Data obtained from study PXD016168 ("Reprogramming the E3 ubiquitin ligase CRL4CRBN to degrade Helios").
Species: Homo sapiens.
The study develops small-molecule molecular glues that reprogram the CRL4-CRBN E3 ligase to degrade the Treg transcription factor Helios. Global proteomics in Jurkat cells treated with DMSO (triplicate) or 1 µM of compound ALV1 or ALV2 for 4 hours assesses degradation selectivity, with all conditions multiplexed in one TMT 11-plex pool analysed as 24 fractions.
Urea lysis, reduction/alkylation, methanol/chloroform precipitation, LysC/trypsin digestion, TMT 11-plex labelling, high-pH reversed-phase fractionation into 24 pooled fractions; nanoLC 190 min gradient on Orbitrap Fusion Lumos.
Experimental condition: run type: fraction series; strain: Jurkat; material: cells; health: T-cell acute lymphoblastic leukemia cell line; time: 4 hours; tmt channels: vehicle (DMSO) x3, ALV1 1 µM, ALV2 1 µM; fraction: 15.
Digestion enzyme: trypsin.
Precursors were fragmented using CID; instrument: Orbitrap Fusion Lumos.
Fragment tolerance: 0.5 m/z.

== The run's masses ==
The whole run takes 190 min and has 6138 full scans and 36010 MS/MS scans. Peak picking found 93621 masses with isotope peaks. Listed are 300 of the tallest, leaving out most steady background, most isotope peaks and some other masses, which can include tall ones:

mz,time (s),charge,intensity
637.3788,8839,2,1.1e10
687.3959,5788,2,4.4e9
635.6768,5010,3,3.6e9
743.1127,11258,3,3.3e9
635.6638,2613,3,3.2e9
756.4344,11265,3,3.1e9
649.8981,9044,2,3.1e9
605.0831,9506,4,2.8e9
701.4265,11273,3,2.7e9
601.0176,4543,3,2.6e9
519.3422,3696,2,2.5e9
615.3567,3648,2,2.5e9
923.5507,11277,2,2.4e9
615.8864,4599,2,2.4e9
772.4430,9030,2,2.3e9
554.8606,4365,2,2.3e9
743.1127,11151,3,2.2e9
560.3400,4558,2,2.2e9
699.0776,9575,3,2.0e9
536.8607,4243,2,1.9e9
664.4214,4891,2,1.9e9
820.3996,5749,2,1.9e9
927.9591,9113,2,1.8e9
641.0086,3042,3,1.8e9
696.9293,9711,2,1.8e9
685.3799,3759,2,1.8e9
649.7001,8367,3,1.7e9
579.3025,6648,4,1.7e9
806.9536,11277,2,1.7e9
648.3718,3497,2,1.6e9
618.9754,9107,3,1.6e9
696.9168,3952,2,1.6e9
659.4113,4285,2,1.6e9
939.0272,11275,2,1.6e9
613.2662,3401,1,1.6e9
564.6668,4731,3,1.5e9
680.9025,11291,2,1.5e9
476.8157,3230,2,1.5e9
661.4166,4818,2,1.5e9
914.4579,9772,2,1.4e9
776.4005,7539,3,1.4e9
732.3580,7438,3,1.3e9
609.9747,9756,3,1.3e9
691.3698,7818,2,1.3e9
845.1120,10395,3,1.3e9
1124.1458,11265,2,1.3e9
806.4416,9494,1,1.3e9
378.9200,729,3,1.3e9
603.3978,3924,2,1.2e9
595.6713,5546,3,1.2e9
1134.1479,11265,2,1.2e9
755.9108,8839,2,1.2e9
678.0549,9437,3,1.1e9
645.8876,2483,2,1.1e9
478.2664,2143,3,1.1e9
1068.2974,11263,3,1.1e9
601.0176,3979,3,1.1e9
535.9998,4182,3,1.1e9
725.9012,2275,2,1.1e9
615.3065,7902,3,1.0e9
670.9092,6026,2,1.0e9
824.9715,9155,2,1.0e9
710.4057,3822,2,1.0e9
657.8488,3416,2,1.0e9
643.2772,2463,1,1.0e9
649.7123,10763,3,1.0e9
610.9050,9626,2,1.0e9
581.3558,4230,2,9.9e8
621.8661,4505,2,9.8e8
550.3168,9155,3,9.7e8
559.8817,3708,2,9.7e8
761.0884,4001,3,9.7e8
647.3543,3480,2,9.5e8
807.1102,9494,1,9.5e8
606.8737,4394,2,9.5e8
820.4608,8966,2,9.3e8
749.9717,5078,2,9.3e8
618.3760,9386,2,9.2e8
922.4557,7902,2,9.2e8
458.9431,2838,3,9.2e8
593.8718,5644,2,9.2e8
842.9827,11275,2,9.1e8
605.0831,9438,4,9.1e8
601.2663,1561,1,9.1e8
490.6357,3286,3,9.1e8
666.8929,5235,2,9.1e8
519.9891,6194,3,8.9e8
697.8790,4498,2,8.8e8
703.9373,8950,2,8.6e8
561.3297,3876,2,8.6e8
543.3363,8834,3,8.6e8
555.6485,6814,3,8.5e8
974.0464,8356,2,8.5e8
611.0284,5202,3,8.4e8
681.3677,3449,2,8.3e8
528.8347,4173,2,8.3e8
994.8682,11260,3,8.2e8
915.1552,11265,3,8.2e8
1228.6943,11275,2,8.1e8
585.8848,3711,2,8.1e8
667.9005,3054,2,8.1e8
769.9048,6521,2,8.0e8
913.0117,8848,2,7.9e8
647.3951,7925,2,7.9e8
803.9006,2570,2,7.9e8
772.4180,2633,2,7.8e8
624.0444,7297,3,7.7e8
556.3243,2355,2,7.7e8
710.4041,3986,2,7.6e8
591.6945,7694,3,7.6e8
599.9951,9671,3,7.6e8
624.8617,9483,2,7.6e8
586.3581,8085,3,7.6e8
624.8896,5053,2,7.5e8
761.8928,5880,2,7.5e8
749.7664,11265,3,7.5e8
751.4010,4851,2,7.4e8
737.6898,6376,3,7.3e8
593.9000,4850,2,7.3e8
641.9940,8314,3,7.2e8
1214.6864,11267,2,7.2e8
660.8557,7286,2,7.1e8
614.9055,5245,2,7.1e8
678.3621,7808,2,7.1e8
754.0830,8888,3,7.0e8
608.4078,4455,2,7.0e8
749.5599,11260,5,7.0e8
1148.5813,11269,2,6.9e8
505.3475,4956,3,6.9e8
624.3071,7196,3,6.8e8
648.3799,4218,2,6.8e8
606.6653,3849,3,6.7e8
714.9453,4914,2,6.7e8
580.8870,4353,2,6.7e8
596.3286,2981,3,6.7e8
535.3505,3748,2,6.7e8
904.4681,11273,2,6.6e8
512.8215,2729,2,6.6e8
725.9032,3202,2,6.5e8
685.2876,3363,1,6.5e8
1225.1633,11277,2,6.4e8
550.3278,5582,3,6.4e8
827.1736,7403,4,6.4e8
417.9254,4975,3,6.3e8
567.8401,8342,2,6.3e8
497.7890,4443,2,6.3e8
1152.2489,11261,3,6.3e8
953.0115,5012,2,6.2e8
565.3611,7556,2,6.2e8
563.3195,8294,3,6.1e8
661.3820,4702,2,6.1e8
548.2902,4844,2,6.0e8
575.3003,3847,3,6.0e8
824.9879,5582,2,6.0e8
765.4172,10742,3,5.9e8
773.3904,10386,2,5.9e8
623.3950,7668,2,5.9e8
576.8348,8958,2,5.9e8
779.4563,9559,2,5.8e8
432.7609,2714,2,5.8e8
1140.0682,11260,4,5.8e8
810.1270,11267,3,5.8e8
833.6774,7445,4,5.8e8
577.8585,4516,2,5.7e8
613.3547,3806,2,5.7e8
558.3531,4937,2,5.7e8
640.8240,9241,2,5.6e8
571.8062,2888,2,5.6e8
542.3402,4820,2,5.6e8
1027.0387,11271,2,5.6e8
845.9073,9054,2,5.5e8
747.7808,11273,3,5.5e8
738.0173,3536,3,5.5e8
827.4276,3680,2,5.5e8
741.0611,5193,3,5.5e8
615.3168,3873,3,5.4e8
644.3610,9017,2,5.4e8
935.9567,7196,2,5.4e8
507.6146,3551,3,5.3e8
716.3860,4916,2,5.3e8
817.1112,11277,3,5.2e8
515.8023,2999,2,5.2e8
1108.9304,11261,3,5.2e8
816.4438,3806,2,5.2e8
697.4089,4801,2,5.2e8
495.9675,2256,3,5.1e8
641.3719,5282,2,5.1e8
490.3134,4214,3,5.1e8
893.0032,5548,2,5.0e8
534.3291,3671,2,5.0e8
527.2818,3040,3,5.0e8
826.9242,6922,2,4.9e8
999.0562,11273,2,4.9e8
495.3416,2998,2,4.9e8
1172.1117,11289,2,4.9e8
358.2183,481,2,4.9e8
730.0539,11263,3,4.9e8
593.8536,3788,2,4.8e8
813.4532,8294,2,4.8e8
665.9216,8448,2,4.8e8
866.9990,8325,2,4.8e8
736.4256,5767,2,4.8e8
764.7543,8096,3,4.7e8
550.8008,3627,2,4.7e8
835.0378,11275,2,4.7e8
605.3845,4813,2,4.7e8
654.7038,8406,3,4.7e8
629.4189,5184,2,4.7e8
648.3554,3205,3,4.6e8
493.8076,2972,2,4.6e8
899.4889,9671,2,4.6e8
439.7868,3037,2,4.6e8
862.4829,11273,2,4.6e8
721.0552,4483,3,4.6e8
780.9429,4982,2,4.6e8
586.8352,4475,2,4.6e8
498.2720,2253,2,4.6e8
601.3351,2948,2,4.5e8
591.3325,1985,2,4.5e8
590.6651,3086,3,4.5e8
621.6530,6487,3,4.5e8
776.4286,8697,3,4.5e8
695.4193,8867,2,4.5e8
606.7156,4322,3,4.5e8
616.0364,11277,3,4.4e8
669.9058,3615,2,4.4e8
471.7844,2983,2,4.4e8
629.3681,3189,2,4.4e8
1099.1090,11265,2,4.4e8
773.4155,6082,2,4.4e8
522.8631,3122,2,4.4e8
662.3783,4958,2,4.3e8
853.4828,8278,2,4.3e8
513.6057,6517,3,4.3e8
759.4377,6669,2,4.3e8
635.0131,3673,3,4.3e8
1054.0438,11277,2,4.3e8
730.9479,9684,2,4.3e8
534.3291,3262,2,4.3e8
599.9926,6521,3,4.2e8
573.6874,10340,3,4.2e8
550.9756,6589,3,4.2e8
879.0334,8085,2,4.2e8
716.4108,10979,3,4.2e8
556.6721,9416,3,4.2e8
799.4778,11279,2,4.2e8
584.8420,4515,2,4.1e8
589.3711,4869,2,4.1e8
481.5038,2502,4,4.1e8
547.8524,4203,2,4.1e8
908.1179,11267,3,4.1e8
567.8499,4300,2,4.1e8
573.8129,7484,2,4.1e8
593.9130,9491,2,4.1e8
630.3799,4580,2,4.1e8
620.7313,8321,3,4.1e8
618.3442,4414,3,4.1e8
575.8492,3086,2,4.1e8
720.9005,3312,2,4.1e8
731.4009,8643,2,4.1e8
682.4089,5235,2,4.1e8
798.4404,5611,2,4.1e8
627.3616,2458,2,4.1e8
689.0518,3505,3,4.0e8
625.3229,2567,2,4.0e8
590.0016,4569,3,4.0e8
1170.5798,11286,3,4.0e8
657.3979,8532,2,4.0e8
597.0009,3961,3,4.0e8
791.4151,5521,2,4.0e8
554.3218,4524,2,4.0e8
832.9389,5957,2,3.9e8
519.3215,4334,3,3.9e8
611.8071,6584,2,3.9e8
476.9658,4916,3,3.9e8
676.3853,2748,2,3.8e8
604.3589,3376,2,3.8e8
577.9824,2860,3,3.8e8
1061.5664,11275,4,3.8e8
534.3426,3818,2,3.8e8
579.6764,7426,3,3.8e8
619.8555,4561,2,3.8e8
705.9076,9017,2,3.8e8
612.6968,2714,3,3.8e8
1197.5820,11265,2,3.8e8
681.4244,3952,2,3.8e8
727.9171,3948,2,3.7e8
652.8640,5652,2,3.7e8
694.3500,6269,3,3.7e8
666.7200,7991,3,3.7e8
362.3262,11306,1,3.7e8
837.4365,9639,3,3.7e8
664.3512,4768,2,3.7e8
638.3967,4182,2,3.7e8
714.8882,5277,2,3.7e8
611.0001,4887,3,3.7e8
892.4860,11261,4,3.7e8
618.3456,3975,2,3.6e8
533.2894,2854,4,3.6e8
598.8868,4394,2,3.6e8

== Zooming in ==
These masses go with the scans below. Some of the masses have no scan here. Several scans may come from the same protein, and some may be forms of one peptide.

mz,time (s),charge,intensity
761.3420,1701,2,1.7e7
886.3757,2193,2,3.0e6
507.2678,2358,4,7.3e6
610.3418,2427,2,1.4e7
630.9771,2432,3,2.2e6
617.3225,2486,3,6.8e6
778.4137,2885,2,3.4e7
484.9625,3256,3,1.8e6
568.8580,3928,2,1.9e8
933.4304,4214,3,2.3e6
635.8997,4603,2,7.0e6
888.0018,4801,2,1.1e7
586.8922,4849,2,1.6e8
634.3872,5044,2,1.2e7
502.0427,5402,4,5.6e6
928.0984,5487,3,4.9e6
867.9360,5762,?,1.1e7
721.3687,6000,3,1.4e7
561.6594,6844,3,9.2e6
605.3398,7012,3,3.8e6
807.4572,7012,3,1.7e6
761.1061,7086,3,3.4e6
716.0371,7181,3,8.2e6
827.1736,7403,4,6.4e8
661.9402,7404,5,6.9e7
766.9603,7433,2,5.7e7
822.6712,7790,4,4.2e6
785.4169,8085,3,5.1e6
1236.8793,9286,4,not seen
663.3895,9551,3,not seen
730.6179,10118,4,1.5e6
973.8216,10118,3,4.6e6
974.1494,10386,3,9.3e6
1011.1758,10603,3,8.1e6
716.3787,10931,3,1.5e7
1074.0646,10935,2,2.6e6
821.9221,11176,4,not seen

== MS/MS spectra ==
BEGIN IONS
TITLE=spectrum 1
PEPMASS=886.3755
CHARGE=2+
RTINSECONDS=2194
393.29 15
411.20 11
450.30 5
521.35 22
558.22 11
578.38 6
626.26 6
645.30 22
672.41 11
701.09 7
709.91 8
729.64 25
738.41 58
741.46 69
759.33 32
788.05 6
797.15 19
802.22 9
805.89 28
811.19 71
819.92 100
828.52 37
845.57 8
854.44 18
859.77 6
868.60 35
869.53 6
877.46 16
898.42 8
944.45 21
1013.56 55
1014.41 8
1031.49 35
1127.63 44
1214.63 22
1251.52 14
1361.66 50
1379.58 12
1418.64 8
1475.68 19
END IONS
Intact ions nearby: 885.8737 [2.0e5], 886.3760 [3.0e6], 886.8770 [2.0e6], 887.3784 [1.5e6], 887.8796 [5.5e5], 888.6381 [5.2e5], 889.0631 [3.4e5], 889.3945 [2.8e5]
Plausible peptides: unassigned

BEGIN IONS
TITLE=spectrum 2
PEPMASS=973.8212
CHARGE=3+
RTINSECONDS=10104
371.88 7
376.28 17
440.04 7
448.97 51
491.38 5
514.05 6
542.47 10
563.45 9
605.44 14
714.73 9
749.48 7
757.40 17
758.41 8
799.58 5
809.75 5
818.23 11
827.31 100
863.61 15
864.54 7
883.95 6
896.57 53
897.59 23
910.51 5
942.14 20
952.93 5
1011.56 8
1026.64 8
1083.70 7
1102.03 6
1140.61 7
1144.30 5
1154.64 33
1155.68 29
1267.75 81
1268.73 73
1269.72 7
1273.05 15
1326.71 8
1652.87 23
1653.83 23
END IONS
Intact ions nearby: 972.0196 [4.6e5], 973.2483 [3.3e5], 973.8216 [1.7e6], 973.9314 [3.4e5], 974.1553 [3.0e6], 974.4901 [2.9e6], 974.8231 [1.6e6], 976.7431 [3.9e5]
Plausible peptides:
* [TMT6plex]-GYIWNYGAIPQTWEDPGHNDK[TMT6plex] (high, 99%)
Source protein: Inorganic pyrophosphatase (PPA1, Q15181)
Fragment assignments:
371.88  y4(2+)
376.28  y1
448.97  y6(2+)
491.38  y2
542.47  b7(2+)
563.45  b3
605.44  y3
714.73  y10(2+)
749.48  b4
799.58  y5
818.23  y12-H2O(2+) or y19-H2O(3+)
827.31  y12(2+)
863.61  b5
864.54  b5 isotope
896.57  y6
897.59  y6 isotope
1011.56  y7
1026.64  b6
1083.70  b7
1140.61  y8
1154.64  b8
1155.68  b8 isotope
1267.75  b9
1268.73  b9 isotope
1273.05  b20(2+)
1326.71  y9
1652.87  y12
1653.83  y12 isotope

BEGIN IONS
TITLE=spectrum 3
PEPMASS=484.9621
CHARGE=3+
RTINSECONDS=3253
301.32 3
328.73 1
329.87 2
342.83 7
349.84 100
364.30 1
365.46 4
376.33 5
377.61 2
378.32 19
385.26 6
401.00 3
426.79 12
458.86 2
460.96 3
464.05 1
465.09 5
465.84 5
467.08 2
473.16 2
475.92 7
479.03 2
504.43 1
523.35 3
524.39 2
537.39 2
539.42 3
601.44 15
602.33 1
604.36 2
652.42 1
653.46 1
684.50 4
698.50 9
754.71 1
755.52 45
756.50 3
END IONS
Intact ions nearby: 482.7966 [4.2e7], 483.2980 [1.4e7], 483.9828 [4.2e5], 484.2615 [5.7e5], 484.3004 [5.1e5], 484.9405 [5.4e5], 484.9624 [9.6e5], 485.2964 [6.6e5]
Plausible peptides:
* [TMT6plex]-HGIFAPPQK[TMT6plex] (high, 99%)
Source protein: Centrosome-associated protein 350 (CEP350, Q5VT06)
Fragment assignments:
301.32  y3(2+)
342.83  b4(2+)
349.84  y4(2+)
376.33  y1
378.32  b5(2+)
385.26  y5(2+)
426.79  b6(2+)
539.42  b8(2+)
601.44  y3
602.33  y3 isotope
684.50  b4
698.50  y4
755.52  b5
756.50  b5 isotope

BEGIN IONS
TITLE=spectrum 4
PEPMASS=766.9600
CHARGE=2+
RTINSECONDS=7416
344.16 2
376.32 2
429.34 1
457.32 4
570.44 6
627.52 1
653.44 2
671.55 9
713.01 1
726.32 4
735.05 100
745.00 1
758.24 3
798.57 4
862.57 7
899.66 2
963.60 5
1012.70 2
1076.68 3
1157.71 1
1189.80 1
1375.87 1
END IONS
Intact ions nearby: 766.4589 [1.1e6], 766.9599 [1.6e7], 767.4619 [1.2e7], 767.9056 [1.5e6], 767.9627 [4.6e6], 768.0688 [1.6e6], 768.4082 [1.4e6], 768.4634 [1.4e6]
Plausible peptides:
* [TMT6plex]-NLLTPLM[Oxidation]EK[TMT6plex] (high, 99%)
Source protein: Exportin-T (XPOT, O43592)
Fragment assignments:
376.32  y1
429.34  a2
457.32  b2
570.44  b3
653.44  b4-H2O
671.55  b4
758.24  precursor-H2O(2+)
862.57  y5
963.60  y6
1076.68  y7
1157.71  b8
1189.80  y8

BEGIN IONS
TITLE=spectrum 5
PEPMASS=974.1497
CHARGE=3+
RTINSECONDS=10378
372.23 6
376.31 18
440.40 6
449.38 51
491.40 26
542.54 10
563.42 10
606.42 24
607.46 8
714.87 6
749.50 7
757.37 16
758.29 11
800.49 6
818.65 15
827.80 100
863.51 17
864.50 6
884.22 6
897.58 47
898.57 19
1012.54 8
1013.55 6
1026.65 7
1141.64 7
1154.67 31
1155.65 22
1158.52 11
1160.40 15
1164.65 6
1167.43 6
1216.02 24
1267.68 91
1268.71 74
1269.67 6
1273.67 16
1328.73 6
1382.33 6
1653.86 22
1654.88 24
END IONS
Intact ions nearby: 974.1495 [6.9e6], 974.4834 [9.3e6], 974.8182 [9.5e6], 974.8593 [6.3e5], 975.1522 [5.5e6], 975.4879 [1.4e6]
Relative to scan 2, this peptide measures about 0.99 Da heavier. The peaks in common include that scan's b8, b9, y1, y2, y4(2+), y6(2+), y10(2+) and y12(2+).
Plausible peptides:
* [TMT6plex]-GYIWNYGAIPQTWEDPGHN[Deamidated]DK[TMT6plex] (high, 98%)
Source protein: Inorganic pyrophosphatase (PPA1, Q15181)
Fragment assignments:
372.23  y4(2+)
376.31  y1
449.38  y6(2+)
491.40  y2
542.54  b7(2+)
563.42  b3
606.42  y3
607.46  y3 isotope
714.87  y10(2+)
749.50  b4
800.49  y5
818.65  y12-H2O(2+) or y19-H2O(3+)
827.80  y12(2+)
863.51  b5
864.50  b5 isotope
884.22  y13(2+)
897.58  y6
898.57  y6 isotope
1012.54  y7
1013.55  y7 isotope
1026.65  b6
1141.64  y8
1154.67  b8
1155.65  b8 isotope
1158.52  b18(2+)
1216.02  b19(2+)
1267.68  b9
1268.71  b9 isotope
1653.86  y12
1654.88  y12 isotope

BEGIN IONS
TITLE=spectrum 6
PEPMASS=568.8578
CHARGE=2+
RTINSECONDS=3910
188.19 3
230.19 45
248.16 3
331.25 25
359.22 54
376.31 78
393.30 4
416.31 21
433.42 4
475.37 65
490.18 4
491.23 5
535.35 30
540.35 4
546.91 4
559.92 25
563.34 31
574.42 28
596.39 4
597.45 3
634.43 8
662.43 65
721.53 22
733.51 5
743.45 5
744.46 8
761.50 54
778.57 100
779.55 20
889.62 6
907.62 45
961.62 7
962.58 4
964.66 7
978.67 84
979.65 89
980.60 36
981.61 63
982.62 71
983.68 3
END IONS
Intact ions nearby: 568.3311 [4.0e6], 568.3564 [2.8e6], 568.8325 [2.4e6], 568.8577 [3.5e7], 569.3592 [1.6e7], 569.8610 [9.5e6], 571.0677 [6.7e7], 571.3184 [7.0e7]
Plausible peptides: none found

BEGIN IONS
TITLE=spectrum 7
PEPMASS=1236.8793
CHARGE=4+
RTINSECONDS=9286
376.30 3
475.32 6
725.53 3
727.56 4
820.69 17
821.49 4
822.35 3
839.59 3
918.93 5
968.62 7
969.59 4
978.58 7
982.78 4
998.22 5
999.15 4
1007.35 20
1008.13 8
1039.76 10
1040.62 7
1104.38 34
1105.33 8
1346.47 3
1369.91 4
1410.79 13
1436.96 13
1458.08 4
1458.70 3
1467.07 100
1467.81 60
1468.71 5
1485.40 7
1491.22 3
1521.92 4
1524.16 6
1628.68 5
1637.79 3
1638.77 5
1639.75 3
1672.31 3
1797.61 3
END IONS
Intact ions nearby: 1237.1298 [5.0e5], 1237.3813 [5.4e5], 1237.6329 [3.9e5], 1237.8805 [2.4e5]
Plausible peptides:
* [TMT6plex]-K[TMT6plex]QPPGSEEAAGEPVQN[Deamidated]GAPEEEQLPPESSYSLLAENSYVK[TMT6plex] (medium, 80%)
Source protein: AP-3 complex subunit delta-1 (AP3D1, O14617), if the peptide is right
Fragment assignments:
376.30  y1
475.32  y2
725.53  y4
727.56  b10(2+)
820.69  b12(2+)
839.59  y5
968.62  y6
969.59  y6 isotope
982.78  b15(2+)
1007.35  y16(2+)
1039.76  y7
1040.62  y7 isotope
1104.38  b18(2+)
1346.47  b22(2+)
1369.91  y22(2+)
1436.96  b10-NH3
1467.07  b24(2+)
1491.22  y25(2+)
1628.68  b27(2+)

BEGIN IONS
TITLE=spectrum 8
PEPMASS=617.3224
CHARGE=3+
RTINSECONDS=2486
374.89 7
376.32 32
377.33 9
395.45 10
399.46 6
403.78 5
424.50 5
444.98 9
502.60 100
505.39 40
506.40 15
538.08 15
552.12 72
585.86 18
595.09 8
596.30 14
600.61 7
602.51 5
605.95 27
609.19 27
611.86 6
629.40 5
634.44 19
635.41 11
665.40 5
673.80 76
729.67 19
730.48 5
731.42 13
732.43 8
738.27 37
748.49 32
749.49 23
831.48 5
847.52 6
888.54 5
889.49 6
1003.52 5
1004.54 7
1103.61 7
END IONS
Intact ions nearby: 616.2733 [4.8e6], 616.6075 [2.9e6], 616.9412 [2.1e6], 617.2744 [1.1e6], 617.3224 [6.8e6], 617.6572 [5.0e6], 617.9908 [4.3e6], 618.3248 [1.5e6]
Plausible peptides:
* [TMT6plex]-HVYC[Carbamidomethyl]VDVNEEK[TMT6plex] (high, 99%)
Source protein: Centrosome-associated protein 350 (CEP350, Q5VT06)
Fragment assignments:
374.89  y4(2+)
376.32  y1
377.33  y1 isotope
395.45  b4(2+)
424.50  y5(2+)
444.98  b5(2+)
502.60  b6(2+)
505.39  y2
506.40  y2 isotope
552.12  b7(2+)
602.51  y8-H2O(2+)
609.19  b8(2+)
629.40  b3
634.44  y3
673.80  b9(2+)
731.42  y4-NH3
732.43  y4-NH3 isotope
738.27  b10(2+)
748.49  y4
847.52  y5
888.54  b5
1003.52  b6

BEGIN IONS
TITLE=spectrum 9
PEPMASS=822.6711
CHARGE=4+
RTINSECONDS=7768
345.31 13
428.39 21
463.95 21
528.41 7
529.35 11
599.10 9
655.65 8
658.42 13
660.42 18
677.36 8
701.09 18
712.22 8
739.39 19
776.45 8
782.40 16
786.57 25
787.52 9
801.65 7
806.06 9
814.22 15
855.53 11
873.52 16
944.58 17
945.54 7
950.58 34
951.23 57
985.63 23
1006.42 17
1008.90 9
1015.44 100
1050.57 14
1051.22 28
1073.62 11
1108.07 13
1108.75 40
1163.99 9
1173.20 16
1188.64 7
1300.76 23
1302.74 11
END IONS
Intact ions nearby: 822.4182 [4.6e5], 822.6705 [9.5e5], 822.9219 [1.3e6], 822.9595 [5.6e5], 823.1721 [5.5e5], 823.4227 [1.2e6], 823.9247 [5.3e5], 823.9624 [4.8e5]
Plausible peptides:
* [TMT6plex]-IGEEQSAEDAED[Dehydrated]GPPELLFIHGGHTAK[TMT6plex] (medium, 75%)
Source protein: Histone-binding protein RBBP7 (RBBP7, Q16576), if the peptide is right
Fragment assignments:
529.35  b3
599.10  y9(2+)
655.65  y10(2+)
658.42  b4
677.36  y17(3+)
701.09  y18(3+)
712.22  y11(2+)
739.39  y19(3+)
786.57  b5
787.52  b5 isotope
806.06  y21(3+)
855.53  b6-H2O
873.52  b6 or y14(2+)
944.58  b7
945.54  b7 isotope
950.58  y16(2+)
1015.44  y17(2+)
1050.57  y18(2+)
1073.62  b8
1108.07  y19(2+)
1188.64  b9

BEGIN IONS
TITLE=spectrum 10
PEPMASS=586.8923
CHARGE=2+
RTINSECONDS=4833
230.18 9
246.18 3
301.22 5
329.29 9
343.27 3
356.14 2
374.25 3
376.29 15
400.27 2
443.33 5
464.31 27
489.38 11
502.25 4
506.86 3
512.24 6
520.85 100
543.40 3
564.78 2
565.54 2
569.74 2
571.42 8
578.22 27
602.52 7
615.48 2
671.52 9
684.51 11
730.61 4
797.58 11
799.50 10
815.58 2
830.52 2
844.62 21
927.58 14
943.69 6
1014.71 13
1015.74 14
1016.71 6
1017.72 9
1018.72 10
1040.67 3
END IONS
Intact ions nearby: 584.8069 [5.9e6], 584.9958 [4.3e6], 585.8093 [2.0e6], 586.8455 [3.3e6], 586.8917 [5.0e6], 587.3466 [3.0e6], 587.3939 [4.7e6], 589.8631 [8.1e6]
Plausible peptides: no reliable match

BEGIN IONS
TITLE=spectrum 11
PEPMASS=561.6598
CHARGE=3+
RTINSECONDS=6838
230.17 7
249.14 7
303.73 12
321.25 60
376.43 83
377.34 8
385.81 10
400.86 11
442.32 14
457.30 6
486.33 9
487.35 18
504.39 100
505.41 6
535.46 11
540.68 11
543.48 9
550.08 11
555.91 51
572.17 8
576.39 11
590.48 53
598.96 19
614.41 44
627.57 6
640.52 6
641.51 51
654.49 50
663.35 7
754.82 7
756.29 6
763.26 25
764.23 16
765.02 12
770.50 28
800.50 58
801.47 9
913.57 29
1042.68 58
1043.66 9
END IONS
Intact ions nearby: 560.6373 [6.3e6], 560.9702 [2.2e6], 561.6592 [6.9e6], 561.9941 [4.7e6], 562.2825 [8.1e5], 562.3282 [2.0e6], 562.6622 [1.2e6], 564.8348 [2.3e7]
Plausible peptides:
* [TMT6plex]-AELAWLEHQK[TMT6plex] (high, 99%)
Source protein: Centrosome-associated protein 350 (CEP350, Q5VT06)
Fragment assignments:
321.25  y3(2+)
376.43  y1
377.34  y1 isotope
385.81  y4(2+)
400.86  b5(2+)
442.32  y5(2+)
457.30  b6(2+)
486.33  y2-H2O
487.35  y2-NH3
504.39  y2
505.41  y2 isotope
535.46  y6(2+)
543.48  b3
555.91  precursor-H2O(3+)
590.48  b8(2+)
614.41  b4
627.57  y8(2+)
641.51  y3
654.49  b9(2+)
770.50  y4
800.50  b5
801.47  b5 isotope
913.57  b6
1042.68  b7
1043.66  b7 isotope

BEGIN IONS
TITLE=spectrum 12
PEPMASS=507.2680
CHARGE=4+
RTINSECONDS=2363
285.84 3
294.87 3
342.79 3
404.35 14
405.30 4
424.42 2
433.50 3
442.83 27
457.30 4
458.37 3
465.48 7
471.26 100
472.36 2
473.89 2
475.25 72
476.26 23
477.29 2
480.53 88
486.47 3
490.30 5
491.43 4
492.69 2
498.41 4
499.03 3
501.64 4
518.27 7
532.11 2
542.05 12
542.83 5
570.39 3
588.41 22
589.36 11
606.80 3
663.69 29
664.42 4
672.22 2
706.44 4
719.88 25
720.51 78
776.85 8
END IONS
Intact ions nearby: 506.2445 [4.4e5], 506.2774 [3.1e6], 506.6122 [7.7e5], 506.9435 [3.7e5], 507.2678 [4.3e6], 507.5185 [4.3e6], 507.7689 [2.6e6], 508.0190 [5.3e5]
Plausible peptides:
* [TMT6plex]-MEGHYVHAGNIIATQR (high, 99%)
Source protein: Large ribosomal subunit protein bL27m (MRPL27, Q9P0M9)
Fragment assignments:
404.35  y3
405.30  y3 isotope
457.30  y4-H2O
475.25  y4
476.26  y4 isotope
480.53  b11(3+)
490.30  b2
542.05  b13(3+) or b7(2+)
570.39  y5-H2O
588.41  y5
663.69  b10(2+) or y12-NH3(2+)
719.88  b11(2+)
776.85  b12(2+)

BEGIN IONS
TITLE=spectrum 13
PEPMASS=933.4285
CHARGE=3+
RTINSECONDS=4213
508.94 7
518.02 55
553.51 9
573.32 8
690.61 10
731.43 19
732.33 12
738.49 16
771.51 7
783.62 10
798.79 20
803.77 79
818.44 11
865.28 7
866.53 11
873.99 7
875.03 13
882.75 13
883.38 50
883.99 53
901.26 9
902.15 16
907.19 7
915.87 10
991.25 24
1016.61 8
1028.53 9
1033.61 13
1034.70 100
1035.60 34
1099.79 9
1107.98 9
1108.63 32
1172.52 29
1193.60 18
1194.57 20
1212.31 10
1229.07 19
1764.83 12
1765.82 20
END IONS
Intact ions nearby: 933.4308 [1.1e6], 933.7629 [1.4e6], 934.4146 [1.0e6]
Plausible peptides:
* NEVLQFSTNC[Carbamidomethyl]PEC[Carbamidomethyl]NAPAQTNM[Oxidation]K[TMT6plex] (high, 99%)
Source protein: Zinc finger protein ZPR1 (ZPR1, O75312)
Fragment assignments:
508.94  y7-H2O(2+)
518.02  y7(2+)
553.51  y8(2+)
690.61  y10(2+)
731.43  b6
738.49  y4
803.77  y12(2+)
818.44  b7
866.53  y5
873.99  b15-H2O(2+)
991.25  y15(2+)
1033.61  b9
1034.70  y7 or y16(2+)
1107.98  y17(2+)
1172.52  y18(2+)
1193.60  b10
1212.31  b21(2+)
1764.83  b15
1765.82  y13

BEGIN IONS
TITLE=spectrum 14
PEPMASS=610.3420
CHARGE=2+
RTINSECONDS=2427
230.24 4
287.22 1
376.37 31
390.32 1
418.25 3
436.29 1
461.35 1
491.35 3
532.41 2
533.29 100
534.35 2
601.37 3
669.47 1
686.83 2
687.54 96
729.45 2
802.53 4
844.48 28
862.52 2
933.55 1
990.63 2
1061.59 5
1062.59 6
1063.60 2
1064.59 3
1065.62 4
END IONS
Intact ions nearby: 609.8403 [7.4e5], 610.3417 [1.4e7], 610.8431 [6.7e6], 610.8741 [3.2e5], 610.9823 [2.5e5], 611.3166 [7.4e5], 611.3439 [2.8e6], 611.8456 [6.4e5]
Plausible peptides:
* [TMT6plex]-GMDPVDK[TMT6plex] (high, 99%)
Source protein: Exportin-T (XPOT, O43592)
Fragment assignments:
287.22  b1
376.37  y1
390.32  a2
418.25  b2
491.35  y2
533.29  b3
534.35  b3 isotope
601.37  precursor-H2O(2+)
669.47  y4-H2O
687.54  y4
729.45  b5
802.53  y5
844.48  b6
933.55  y6

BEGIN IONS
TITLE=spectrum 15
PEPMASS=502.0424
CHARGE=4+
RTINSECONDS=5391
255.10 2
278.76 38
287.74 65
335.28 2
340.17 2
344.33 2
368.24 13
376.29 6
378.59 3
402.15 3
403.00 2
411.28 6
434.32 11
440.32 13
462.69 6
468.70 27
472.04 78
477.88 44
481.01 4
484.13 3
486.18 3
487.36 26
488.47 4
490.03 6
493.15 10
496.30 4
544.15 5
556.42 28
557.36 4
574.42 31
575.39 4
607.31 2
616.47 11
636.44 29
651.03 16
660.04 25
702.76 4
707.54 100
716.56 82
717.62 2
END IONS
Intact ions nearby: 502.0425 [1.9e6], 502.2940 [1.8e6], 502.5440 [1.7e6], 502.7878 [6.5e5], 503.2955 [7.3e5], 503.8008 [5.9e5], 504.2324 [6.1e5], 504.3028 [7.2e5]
Plausible peptides:
* [TMT6plex]-ELGHDLHSISIPTK[TMT6plex] (medium, 80%)
Source protein: Centrosome-associated protein 350 (CEP350, Q5VT06), if the peptide is right
Fragment assignments:
287.74  y3(2+)
376.29  y1
440.32  b10(3+)
493.15  y11(3+)
556.42  y8(2+) or y3-H2O
574.42  y3
575.39  y3 isotope
616.47  b9(2+)
651.03  b10-H2O(2+)
660.04  b10(2+)
707.54  b11-H2O(2+)
716.56  b11(2+)

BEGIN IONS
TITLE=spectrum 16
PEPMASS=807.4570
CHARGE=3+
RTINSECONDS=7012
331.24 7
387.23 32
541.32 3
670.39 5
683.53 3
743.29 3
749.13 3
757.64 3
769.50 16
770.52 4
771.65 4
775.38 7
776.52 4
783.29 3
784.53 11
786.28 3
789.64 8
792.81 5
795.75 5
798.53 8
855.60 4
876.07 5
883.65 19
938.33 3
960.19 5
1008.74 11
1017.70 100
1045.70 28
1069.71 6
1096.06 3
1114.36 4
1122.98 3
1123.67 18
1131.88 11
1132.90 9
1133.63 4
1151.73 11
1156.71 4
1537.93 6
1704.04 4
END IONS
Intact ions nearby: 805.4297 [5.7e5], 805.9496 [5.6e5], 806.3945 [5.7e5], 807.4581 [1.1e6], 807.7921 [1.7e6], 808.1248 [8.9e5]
Plausible peptides:
* [TMT6plex]-TPLENVPGNLSPIK[TMT6plex]DPDR (high, 99%)
Source protein: Neurobeachin (NBEA, Q8NFP9)
Fragment assignments:
331.24  b1
387.23  y3
541.32  b3
670.39  b4
683.53  y10-H2O(2+)
769.50  y12(2+)
784.53  b5
855.60  a6
876.07  y14(2+)
883.65  b6
960.19  b14(2+)
1008.74  b15-H2O(2+)
1017.70  b15(2+)
1045.70  y17(2+)
1069.71  y7
1123.67  b17(2+)
1133.63  b9-H2O
1151.73  b9
1156.71  y8
1537.93  y12

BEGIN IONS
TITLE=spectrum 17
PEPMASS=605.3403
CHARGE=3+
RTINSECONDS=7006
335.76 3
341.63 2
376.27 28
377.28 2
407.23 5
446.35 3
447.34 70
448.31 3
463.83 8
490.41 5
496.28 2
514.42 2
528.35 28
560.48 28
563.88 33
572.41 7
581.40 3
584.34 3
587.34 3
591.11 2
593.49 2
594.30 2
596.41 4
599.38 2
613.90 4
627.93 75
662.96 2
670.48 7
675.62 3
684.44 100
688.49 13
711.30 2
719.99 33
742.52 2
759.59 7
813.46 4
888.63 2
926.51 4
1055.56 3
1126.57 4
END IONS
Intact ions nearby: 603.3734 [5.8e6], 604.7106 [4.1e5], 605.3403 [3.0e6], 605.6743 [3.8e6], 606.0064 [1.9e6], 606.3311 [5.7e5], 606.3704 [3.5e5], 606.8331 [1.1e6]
Plausible peptides:
* [TMT6plex]-EHWMLEAQLAK[TMT6plex] (high, 99%)
Source protein: Protein phosphatase 1 regulatory subunit 21 (PPP1R21, Q6ZMI0)
Fragment assignments:
376.27  y1
377.28  y1 isotope
407.23  b4(2+)
447.34  y2
448.31  y2 isotope
463.83  b5(2+)
496.28  b2
528.35  b6(2+)
560.48  y3
563.88  b7(2+)
627.93  b8(2+)
670.48  y4-H2O
684.44  b9(2+)
688.49  y4
719.99  b10(2+)
759.59  y5
813.46  b4
888.63  y6
926.51  b5
1055.56  b6
1126.57  b7

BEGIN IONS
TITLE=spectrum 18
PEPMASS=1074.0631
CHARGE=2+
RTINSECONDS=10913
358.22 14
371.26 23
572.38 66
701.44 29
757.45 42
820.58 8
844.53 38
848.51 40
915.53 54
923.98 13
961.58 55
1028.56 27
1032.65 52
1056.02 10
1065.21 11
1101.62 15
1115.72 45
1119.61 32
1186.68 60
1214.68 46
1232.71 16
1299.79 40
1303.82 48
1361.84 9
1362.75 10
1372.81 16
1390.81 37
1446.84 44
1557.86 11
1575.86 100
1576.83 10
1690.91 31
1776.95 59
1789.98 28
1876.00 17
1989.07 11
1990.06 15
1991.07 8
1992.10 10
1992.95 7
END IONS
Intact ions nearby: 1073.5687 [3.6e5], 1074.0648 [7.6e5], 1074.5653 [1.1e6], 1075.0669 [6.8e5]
Plausible peptides:
* [TMT6plex]-QVDEFLASIASPSSDVPR (high, 99%)
Source protein: Inositol hexakisphosphate and diphosphoinositol-pentakisphosphate kinase 2 (PPIP5K2, O43314)
Fragment assignments:
358.22  b1
371.26  y3
572.38  b3
701.44  b4
757.45  y7
820.58  a5
844.53  y8
848.51  b5
915.53  y9
961.58  b6
1028.56  y10
1032.65  b7
1065.21  precursor-H2O(2+)
1101.62  b8-H2O
1115.72  y11
1119.61  b8
1186.68  y12
1214.68  b9-H2O
1232.71  b9
1299.79  y13
1303.82  b10
1362.75  a11
1372.81  b11-H2O
1390.81  b11
1446.84  y14
1557.86  b13-NH3 or y15-H2O
1575.86  y15
1576.83  y15 isotope
1690.91  y16
1776.95  b15
1789.98  y17
1876.00  b16

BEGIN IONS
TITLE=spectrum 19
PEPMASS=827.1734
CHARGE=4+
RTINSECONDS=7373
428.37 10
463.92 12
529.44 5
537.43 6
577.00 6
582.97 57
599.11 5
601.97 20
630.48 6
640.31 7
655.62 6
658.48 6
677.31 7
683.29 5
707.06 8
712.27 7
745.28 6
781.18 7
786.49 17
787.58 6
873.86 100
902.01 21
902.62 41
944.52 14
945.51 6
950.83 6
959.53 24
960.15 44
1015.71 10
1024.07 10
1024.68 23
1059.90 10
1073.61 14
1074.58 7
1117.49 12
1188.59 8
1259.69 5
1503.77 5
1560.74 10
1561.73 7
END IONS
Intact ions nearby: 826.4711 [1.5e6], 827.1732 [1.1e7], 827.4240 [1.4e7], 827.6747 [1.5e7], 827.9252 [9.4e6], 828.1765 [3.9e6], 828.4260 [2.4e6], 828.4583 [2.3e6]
Plausible peptides:
* [TMT6plex]-IGEEQSAEDAEDGPPELLFIHGGHTAK[TMT6plex] (high, 99%)
Source protein: Histone-binding protein RBBP7 (RBBP7, Q16576)
Fragment assignments:
529.44  b3
537.43  b8(2+)
582.97  y14(3+)
599.11  y9(2+)
601.97  y15(3+)
655.62  y10(2+)
658.48  b4
683.29  y17(3+)
707.06  y18(3+)
712.27  y11(2+)
745.28  y19(3+)
781.18  b13(2+)
786.49  b5
787.58  b5 isotope
873.86  y14(2+)
902.01  y15(2+)
944.52  b7
945.51  b7 isotope
959.53  y16(2+)
1024.07  y17(2+)
1059.90  y18(2+)
1073.61  b8
1074.58  b8 isotope
1117.49  y19(2+)
1188.59  b9
1259.69  b10
1503.77  b12
1560.74  b13
1561.73  b13 isotope

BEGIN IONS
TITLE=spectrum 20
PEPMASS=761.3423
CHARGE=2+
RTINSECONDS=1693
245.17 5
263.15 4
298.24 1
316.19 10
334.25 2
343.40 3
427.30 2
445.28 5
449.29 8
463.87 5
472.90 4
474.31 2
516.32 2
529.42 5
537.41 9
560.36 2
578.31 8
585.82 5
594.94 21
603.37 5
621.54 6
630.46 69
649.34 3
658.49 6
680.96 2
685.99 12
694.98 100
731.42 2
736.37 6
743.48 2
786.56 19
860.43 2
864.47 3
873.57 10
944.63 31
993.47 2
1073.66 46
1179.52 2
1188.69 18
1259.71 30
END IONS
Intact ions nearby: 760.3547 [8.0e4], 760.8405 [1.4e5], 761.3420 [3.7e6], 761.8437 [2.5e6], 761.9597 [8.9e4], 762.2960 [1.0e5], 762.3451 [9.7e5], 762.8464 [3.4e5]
Against scan 19, the neutral mass is about 1783.99 Da lighter. Shared peaks include scan 19's b3, b4, b5, b7, b8, b9 and b10.
Plausible peptides:
* [TMT6plex]-IGEEQSAEDAED (high, 99%)
Source protein: Histone-binding protein RBBP7 (RBBP7, Q16576)
Fragment assignments:
245.17  y2-H2O
263.15  y2
316.19  y3-H2O
334.25  y3
343.40  b1
449.29  y4
529.42  b3
578.31  y5
630.46  a4
649.34  y6
658.49  b4
736.37  y7
786.56  b5
864.47  y8
873.57  b6
944.63  b7
993.47  y9
1073.66  b8
1179.52  y11
1188.69  b9
1259.71  b10

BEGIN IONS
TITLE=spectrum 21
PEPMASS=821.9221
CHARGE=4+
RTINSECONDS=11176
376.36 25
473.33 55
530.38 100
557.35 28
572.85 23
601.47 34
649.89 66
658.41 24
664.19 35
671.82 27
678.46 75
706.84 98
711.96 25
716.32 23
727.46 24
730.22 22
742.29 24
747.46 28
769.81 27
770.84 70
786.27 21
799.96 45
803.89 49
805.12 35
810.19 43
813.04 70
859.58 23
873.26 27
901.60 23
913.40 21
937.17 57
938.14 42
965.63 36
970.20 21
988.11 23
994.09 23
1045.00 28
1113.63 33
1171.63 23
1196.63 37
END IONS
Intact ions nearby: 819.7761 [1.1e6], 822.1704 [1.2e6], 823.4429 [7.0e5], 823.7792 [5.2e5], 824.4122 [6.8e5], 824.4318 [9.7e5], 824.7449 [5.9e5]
Plausible peptides:
* ELEQVC[Carbamidomethyl]NPIISGLYQGAGGPGPGGFGAQGPK[TMT6plex] (high, 99%)
Source protein: Heat shock 70 kDa protein 1A (HSPA1A, P0DMV8)
Fragment assignments:
376.36  y1
473.33  y2
530.38  y3
572.85  y10(2+)
601.47  y11(2+)
649.89  y12(2+)
658.41  y4
678.46  y13(2+)
706.84  y14(2+)
727.46  b13(2+)
742.29  b6-NH3 or y15(2+)
770.84  y16(2+)
786.27  y6
873.26  b7 or b15(2+)
901.60  b16(2+)
937.17  b17(2+)
965.63  b18(2+)
970.20  b8
994.09  b19(2+)
1045.00  y21(2+)
1196.63  b10

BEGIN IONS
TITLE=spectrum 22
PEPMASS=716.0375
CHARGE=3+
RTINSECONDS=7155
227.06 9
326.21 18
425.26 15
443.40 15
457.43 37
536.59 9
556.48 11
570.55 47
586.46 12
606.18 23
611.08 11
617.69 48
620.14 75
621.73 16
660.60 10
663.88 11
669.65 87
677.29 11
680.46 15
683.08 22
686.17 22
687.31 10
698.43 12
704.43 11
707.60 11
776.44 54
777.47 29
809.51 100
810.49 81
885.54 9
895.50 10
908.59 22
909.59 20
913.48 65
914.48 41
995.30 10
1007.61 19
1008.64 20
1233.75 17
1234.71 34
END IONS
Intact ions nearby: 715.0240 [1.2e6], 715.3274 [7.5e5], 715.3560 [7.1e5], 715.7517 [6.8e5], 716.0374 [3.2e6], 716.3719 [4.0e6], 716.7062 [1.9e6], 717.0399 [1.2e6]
Plausible peptides:
* [TMT6plex]-MQTADHPEVVPFLYNR (fairly high, 90%)
Source protein: Death domain-associated protein 6 (DAXX, Q9UER7)
Fragment assignments:
457.43  b6(2+)
570.55  b8(2+)
611.08  b9-H2O(2+)
617.69  y10(2+)
620.14  b9(2+)
660.60  b10-H2O(2+)
669.65  b10(2+)
686.17  y11(2+)
776.44  b5
777.47  b5 isotope
809.51  y6
885.54  a6
895.50  b6-H2O
908.59  y7
913.48  b6
914.48  b6 isotope
1007.61  y8
1233.75  y10

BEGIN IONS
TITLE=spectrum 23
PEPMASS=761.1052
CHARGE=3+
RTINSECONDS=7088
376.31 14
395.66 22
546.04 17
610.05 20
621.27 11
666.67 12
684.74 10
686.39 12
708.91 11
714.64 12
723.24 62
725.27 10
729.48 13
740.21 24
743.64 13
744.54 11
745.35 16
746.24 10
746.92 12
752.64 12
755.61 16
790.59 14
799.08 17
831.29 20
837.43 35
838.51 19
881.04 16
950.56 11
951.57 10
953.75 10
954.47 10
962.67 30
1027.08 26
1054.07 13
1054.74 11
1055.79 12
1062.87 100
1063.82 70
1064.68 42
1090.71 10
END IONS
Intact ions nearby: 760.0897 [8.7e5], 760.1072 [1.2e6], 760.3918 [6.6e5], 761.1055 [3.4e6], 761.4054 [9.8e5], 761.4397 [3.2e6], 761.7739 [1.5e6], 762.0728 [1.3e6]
Plausible peptides:
* [TMT6plex]-EYVTDLLQGNEGK[TMT6plex]K[TMT6plex] (high, 99%)
Source protein: Activating signal cointegrator 1 (TRIP4, Q15650)
Fragment assignments:
376.31  y1
546.04  y6(2+)
610.05  y7(2+)
621.27  b3
666.67  y8(2+)
723.24  y9(2+)
790.59  y3
831.29  y11(2+)
837.43  b5
838.51  b5 isotope
950.56  b6
1090.71  y6

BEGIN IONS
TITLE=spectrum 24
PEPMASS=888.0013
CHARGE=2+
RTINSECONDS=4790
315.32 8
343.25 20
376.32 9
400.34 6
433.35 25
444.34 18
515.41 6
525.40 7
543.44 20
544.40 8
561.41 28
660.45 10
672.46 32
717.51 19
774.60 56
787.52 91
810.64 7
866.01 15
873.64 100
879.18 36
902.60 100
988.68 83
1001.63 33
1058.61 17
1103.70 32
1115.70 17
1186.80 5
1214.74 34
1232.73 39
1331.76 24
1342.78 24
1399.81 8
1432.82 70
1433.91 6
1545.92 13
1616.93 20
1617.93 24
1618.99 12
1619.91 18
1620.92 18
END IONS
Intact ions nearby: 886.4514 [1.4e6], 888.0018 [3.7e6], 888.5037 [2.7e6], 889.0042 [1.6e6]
Plausible peptides:
* [TMT6plex]-ITVEDDVGGVQGK[TMT6plex] (high, 99%)
Source protein: RAD51-associated protein 1 (RAD51AP1, Q96B01)
Fragment assignments:
315.32  a1
343.25  b1
376.32  y1
433.35  y2
444.34  b2
515.41  a3
525.40  b3-H2O
543.44  b3
561.41  y3
660.45  y4
672.46  b4
717.51  y5
774.60  y6
787.52  b5
873.64  y7
879.18  precursor-H2O(2+)
902.60  b6
988.68  y8
1001.63  b7
1058.61  b8
1103.70  y9
1115.70  b9
1186.80  a10
1214.74  b10
1232.73  y10
1331.76  y11
1342.78  b11
1399.81  b12
1432.82  y12
1433.91  y12 isotope

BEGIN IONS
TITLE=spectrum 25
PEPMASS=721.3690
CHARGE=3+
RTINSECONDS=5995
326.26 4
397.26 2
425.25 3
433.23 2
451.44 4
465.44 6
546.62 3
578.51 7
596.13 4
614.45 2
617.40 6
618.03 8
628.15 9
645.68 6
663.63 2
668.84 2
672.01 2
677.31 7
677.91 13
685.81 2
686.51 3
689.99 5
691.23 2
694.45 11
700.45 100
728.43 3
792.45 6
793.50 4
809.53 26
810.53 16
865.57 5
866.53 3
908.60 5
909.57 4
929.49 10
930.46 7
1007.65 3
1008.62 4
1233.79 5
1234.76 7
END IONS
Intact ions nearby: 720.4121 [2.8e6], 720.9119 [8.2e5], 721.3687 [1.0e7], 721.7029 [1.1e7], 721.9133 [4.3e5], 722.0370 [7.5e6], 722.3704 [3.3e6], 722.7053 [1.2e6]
Relative to scan 22, the neutral mass is about 15.99 Da heavier. Shared peaks include that scan's y6, y7, y8, y10 and y10(2+). Shifted by that mass, divided by the ion's charge: that scan's b6 to 929.49, b6(2+) to 465.44, b9(2+) to 628.15.
Plausible peptides:
* [TMT6plex]-M[Oxidation]QTADHPEVVPFLYNR (fairly high, 90%)
Source protein: Death domain-associated protein 6 (DAXX, Q9UER7)
Fragment assignments:
465.44  b6(2+)
617.40  y10(2+)
628.15  b9(2+)
694.45  y5-H2O
809.53  y6
810.53  y6 isotope
908.60  y7
929.49  b6
930.46  b6 isotope
1007.65  y8
1008.62  b7-H2O
1233.79  y10

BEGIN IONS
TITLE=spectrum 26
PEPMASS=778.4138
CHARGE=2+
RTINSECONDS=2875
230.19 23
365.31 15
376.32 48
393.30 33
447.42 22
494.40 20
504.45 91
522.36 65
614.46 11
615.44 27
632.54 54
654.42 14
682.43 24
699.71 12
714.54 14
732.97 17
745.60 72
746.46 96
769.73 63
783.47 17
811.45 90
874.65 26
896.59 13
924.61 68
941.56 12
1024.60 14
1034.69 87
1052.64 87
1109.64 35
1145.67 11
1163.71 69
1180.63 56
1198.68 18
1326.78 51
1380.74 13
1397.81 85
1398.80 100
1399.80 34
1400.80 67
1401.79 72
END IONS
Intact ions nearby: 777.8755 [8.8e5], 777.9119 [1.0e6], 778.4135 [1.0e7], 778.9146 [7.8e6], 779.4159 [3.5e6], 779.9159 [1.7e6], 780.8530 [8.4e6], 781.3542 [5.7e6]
Plausible peptides:
* [TMT6plex]-YEC[Carbamidomethyl]ELQGAK[TMT6plex] (high, 99%)
Source protein: Breast cancer metastasis-suppressor 1 (BRMS1, Q9HCU9)
Fragment assignments:
365.31  a1
376.32  y1
393.30  b1
447.42  y2
494.40  a2
504.45  y3
522.36  b2
614.46  y4-H2O
615.44  y4-NH3
632.54  y4
654.42  a3
682.43  b3
745.60  y5
769.73  precursor-H2O(2+)
783.47  a4
811.45  b4
874.65  y6
896.59  a5
924.61  b5
1024.60  a6
1034.69  y7
1052.64  b6
1109.64  b7
1145.67  y8-H2O
1163.71  y8
1180.63  b8

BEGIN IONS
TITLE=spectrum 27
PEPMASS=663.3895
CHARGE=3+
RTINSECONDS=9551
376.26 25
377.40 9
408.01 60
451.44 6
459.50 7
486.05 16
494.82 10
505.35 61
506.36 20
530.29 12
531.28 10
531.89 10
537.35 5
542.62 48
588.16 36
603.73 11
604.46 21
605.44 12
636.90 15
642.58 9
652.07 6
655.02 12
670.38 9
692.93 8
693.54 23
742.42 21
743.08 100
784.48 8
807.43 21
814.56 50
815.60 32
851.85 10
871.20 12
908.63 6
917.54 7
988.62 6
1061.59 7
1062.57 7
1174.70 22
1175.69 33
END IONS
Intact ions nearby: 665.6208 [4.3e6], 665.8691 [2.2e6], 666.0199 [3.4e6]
Plausible peptides:
* [TMT6plex]-QTLTVEC[Carbamidomethyl]LPLVEK[TMT6plex] (high, 99%)
Source protein: Centrosomal protein of 135 kDa (CEP135, Q66GS9)
Fragment assignments:
376.26  y1
377.40  y1 isotope
408.01  y5(2+)
451.44  b6(2+)
459.50  b2
505.35  y2
506.36  y2 isotope
588.16  b8(2+)
604.46  y3
692.93  b10(2+)
742.42  b11(2+)
814.56  y5
815.60  y5 isotope
1061.59  b7
1174.70  b8

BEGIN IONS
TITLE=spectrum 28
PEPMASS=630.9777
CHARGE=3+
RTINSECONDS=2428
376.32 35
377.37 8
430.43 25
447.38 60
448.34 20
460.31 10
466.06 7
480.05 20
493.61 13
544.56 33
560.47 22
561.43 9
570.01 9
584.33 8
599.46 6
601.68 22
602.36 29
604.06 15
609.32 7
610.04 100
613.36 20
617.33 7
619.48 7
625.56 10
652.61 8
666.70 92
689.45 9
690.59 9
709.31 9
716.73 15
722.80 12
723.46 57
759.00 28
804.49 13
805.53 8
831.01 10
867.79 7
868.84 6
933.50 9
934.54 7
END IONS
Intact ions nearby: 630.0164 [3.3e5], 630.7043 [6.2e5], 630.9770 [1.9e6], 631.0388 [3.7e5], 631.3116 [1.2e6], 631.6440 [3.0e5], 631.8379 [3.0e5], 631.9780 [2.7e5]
Plausible peptides:
* [TMT6plex]-DDM[Oxidation]HDVEDELAK[TMT6plex] (high, 99%)
Source protein: Gamma-adducin (ADD3, Q9UEY8)
Fragment assignments:
376.32  y1
377.37  y1 isotope
430.43  b5(2+) or y2-NH3
447.38  y2
448.34  y2 isotope
460.31  b2
480.05  b6(2+)
544.56  b7(2+)
560.47  y3
561.43  y3 isotope
601.68  b8(2+)
666.70  b9(2+)
689.45  y4
716.73  y10(2+)
722.80  b10(2+)
804.49  y5
805.53  y5 isotope
933.50  y6

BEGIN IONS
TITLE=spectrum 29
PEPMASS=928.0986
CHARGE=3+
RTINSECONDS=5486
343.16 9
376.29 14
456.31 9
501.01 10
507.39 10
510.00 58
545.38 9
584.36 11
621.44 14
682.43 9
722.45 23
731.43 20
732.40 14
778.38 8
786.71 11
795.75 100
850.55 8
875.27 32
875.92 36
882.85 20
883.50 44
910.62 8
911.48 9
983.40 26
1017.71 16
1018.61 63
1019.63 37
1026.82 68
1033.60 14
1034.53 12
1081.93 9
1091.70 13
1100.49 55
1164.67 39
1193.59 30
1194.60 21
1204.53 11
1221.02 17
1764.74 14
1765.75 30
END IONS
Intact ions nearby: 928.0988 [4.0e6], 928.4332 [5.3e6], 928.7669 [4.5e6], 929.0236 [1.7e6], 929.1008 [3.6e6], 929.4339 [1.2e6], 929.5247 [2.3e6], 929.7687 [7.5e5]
Against scan 13, this peptide measures about 15.99 Da lighter. The peaks in common include scan 13's b6, b9, b10 and b15. Shifted by that mass, divided by the ion's charge: scan 13's y4 to 722.45, y5 to 850.55, y7(2+) to 510.00, y8(2+) to 545.38, y10(2+) to 682.43.
Plausible peptides:
* NEVLQFSTNC[Carbamidomethyl]PEC[Carbamidomethyl]NAPAQTNMK[TMT6plex] (high, 99%)
Source protein: Zinc finger protein ZPR1 (ZPR1, O75312)
Fragment assignments:
343.16  b3
376.29  y1
456.31  b4
507.39  y2
510.00  y7(2+)
545.38  y8(2+)
584.36  b5
621.44  y3
682.43  y10(2+)
722.45  y4
731.43  b6
795.75  y12(2+)
850.55  y5
875.27  y13(2+)
882.85  b15(2+)
983.40  y15(2+)
1017.71  y16-H2O(2+)
1018.61  y7
1019.63  y7 isotope
1026.82  y16(2+)
1033.60  b9
1081.93  b19(2+)
1100.49  y17(2+)
1193.59  b10
1194.60  b10 isotope
1221.02  y19(2+)
1764.74  b15

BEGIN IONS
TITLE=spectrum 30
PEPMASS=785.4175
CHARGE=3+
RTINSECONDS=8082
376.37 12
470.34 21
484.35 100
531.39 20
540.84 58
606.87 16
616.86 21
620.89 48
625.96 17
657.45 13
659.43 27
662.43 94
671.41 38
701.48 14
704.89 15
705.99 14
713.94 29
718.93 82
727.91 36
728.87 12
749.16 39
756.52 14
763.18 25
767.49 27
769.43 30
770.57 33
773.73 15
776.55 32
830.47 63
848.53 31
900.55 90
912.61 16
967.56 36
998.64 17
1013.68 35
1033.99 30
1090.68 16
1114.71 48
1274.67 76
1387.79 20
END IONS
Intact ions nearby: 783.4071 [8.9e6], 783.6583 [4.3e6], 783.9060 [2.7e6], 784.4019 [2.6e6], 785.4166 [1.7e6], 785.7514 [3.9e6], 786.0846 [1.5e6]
Plausible peptides:
* [TMT6plex]-EQLTEHLC[Carbamidomethyl]TIIQQNELR (high, 99%)
Source protein: RAB6-interacting golgin (GORAB, Q5T7V8)
Fragment assignments:
470.34  b2-NH3
484.35  b6(2+)
531.39  y4
540.84  b7(2+)
620.89  b8(2+)
659.43  y5
662.43  b9-H2O(2+)
671.41  b9(2+)
701.48  b4
718.93  b10-H2O(2+)
727.91  b10(2+)
763.18  y12(2+)
769.43  y6-H2O
830.47  b5
848.53  b12(2+)
900.55  y7
912.61  b13(2+)
967.56  b6
998.64  y16(2+)
1013.68  y8
1033.99  b15(2+)
1090.68  b16(2+)
1114.71  y9
1274.67  y10
1387.79  y11

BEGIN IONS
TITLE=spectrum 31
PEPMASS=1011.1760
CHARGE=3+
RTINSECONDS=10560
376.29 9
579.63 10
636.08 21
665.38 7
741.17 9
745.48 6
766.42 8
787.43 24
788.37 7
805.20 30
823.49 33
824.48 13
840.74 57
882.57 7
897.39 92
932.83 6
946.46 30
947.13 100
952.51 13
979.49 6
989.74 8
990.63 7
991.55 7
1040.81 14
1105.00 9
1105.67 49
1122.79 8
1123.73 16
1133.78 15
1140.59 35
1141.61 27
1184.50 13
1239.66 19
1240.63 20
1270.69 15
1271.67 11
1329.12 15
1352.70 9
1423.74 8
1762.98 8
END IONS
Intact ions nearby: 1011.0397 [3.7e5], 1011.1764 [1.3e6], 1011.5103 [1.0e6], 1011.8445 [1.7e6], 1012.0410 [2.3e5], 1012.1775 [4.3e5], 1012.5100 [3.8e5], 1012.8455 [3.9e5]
Plausible peptides:
* [TMT6plex]-C[Carbamidomethyl]YPHPGSELPLQALVMGEGTC[Carbamidomethyl]EK[TMT6plex] (high, 99%)
Source protein: Insulin-like growth factor-binding protein 2 (IGFBP2, P18065)
Fragment assignments:
376.29  y1
579.63  b8(2+)
636.08  b9(2+)
665.38  y3
741.17  b11(2+)
766.42  y4
787.43  b4
788.37  b4 isotope
805.20  b12(2+)
823.49  y5
824.48  y5 isotope
840.74  b13(2+)
897.39  b14(2+)
946.46  b15(2+)
952.51  y6
991.55  y7-H2O
1040.81  b17(2+)
1105.00  b18(2+)
1133.78  b19(2+)
1140.59  y8
1141.61  y8 isotope
1184.50  b20(2+)
1239.66  y9
1270.69  b9
1271.67  b9 isotope
1329.12  b22(2+)
1352.70  y10
1423.74  y11

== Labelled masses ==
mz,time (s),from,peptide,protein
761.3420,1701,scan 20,[TMT6plex]-IGEEQSAEDAED,RBBP7
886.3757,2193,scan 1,unlabelled,-
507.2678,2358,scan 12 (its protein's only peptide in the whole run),[TMT6plex]-MEGHYVHAGNIIATQR,MRPL27 (rests on one peptide)
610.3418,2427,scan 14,[TMT6plex]-GMDPVDK[TMT6plex],XPOT
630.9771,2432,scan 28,[TMT6plex]-DDM[Oxidation]HDVEDELAK[TMT6plex],ADD3
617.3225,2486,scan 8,[TMT6plex]-HVYC[Carbamidomethyl]VDVNEEK[TMT6plex],CEP350
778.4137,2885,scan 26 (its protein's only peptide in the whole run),[TMT6plex]-YEC[Carbamidomethyl]ELQGAK[TMT6plex],BRMS1 (rests on one peptide)
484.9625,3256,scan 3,[TMT6plex]-HGIFAPPQK[TMT6plex],CEP350
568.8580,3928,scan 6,unlabelled,-
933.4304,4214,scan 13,NEVLQFSTNC[Carbamidomethyl]PEC[Carbamidomethyl]NAPAQTNM[Oxidation]K[TMT6plex],ZPR1
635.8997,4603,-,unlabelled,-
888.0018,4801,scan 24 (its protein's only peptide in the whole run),[TMT6plex]-ITVEDDVGGVQGK[TMT6plex],RAD51AP1 (rests on one peptide)
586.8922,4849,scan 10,unlabelled,-
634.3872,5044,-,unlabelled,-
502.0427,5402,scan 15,[TMT6plex]-ELGHDLHSISIPTK[TMT6plex] (uncertain),"CEP350, if the peptide is right"
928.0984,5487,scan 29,NEVLQFSTNC[Carbamidomethyl]PEC[Carbamidomethyl]NAPAQTNMK[TMT6plex],ZPR1
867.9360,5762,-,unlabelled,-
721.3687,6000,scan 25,[TMT6plex]-M[Oxidation]QTADHPEVVPFLYNR,DAXX
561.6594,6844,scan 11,[TMT6plex]-AELAWLEHQK[TMT6plex],CEP350
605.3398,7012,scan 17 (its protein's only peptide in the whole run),[TMT6plex]-EHWMLEAQLAK[TMT6plex],PPP1R21 (rests on one peptide)
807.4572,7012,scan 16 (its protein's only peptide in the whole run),[TMT6plex]-TPLENVPGNLSPIK[TMT6plex]DPDR,NBEA (rests on one peptide)
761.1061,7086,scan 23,[TMT6plex]-EYVTDLLQGNEGK[TMT6plex]K[TMT6plex],TRIP4
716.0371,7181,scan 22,[TMT6plex]-MQTADHPEVVPFLYNR,DAXX
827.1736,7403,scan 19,[TMT6plex]-IGEEQSAEDAEDGPPELLFIHGGHTAK[TMT6plex],RBBP7
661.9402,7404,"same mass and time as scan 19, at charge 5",[TMT6plex]-IGEEQSAEDAEDGPPELLFIHGGHTAK[TMT6plex],RBBP7
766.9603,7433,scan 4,[TMT6plex]-NLLTPLM[Oxidation]EK[TMT6plex],XPOT
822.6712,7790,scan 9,[TMT6plex]-IGEEQSAEDAED[Dehydrated]GPPELLFIHGGHTAK[TMT6plex] (uncertain),"RBBP7, if the peptide is right"
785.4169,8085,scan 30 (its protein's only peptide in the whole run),[TMT6plex]-EQLTEHLC[Carbamidomethyl]TIIQQNELR,GORAB (rests on one peptide)
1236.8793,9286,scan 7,[TMT6plex]-K[TMT6plex]QPPGSEEAAGEPVQN[Deamidated]GAPEEEQLPPESSYSLLAENSYVK[TMT6plex] (uncertain),"AP3D1, if the peptide is right"
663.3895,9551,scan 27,[TMT6plex]-QTLTVEC[Carbamidomethyl]LPLVEK[TMT6plex],CEP135
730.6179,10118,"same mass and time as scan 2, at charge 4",[TMT6plex]-GYIWNYGAIPQTWEDPGHNDK[TMT6plex],PPA1
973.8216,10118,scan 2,[TMT6plex]-GYIWNYGAIPQTWEDPGHNDK[TMT6plex],PPA1
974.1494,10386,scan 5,[TMT6plex]-GYIWNYGAIPQTWEDPGHN[Deamidated]DK[TMT6plex],PPA1
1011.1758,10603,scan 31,[TMT6plex]-C[Carbamidomethyl]YPHPGSELPLQALVMGEGTC[Carbamidomethyl]EK[TMT6plex],IGFBP2
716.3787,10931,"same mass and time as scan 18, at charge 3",[TMT6plex]-QVDEFLASIASPSSDVPR,PPIP5K2
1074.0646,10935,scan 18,[TMT6plex]-QVDEFLASIASPSSDVPR,PPIP5K2
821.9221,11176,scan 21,ELEQVC[Carbamidomethyl]NPIISGLYQGAGGPGPGGFGAQGPK[TMT6plex],HSPA1A

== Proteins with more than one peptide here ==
- Scans 3, 8 and 11: 3 peptides of Centrosome-associated protein 350 (CEP350, Q5VT06). These scans cover residues 150-160, 1715-1724 and 2554-2562 of its 3117 residues. Scan 15 may belong here too.
- Scans 4 and 14: 2 peptides of Exportin-T (XPOT, O43592). These scans cover residues 254-260 and 619-627 of its 962 residues.
- Scans 19 and 20: 2 peptides of Histone-binding protein RBBP7 (RBBP7, Q16576). These scans cover residues 349-375 of its 425 residues. Scan 9 may belong here too.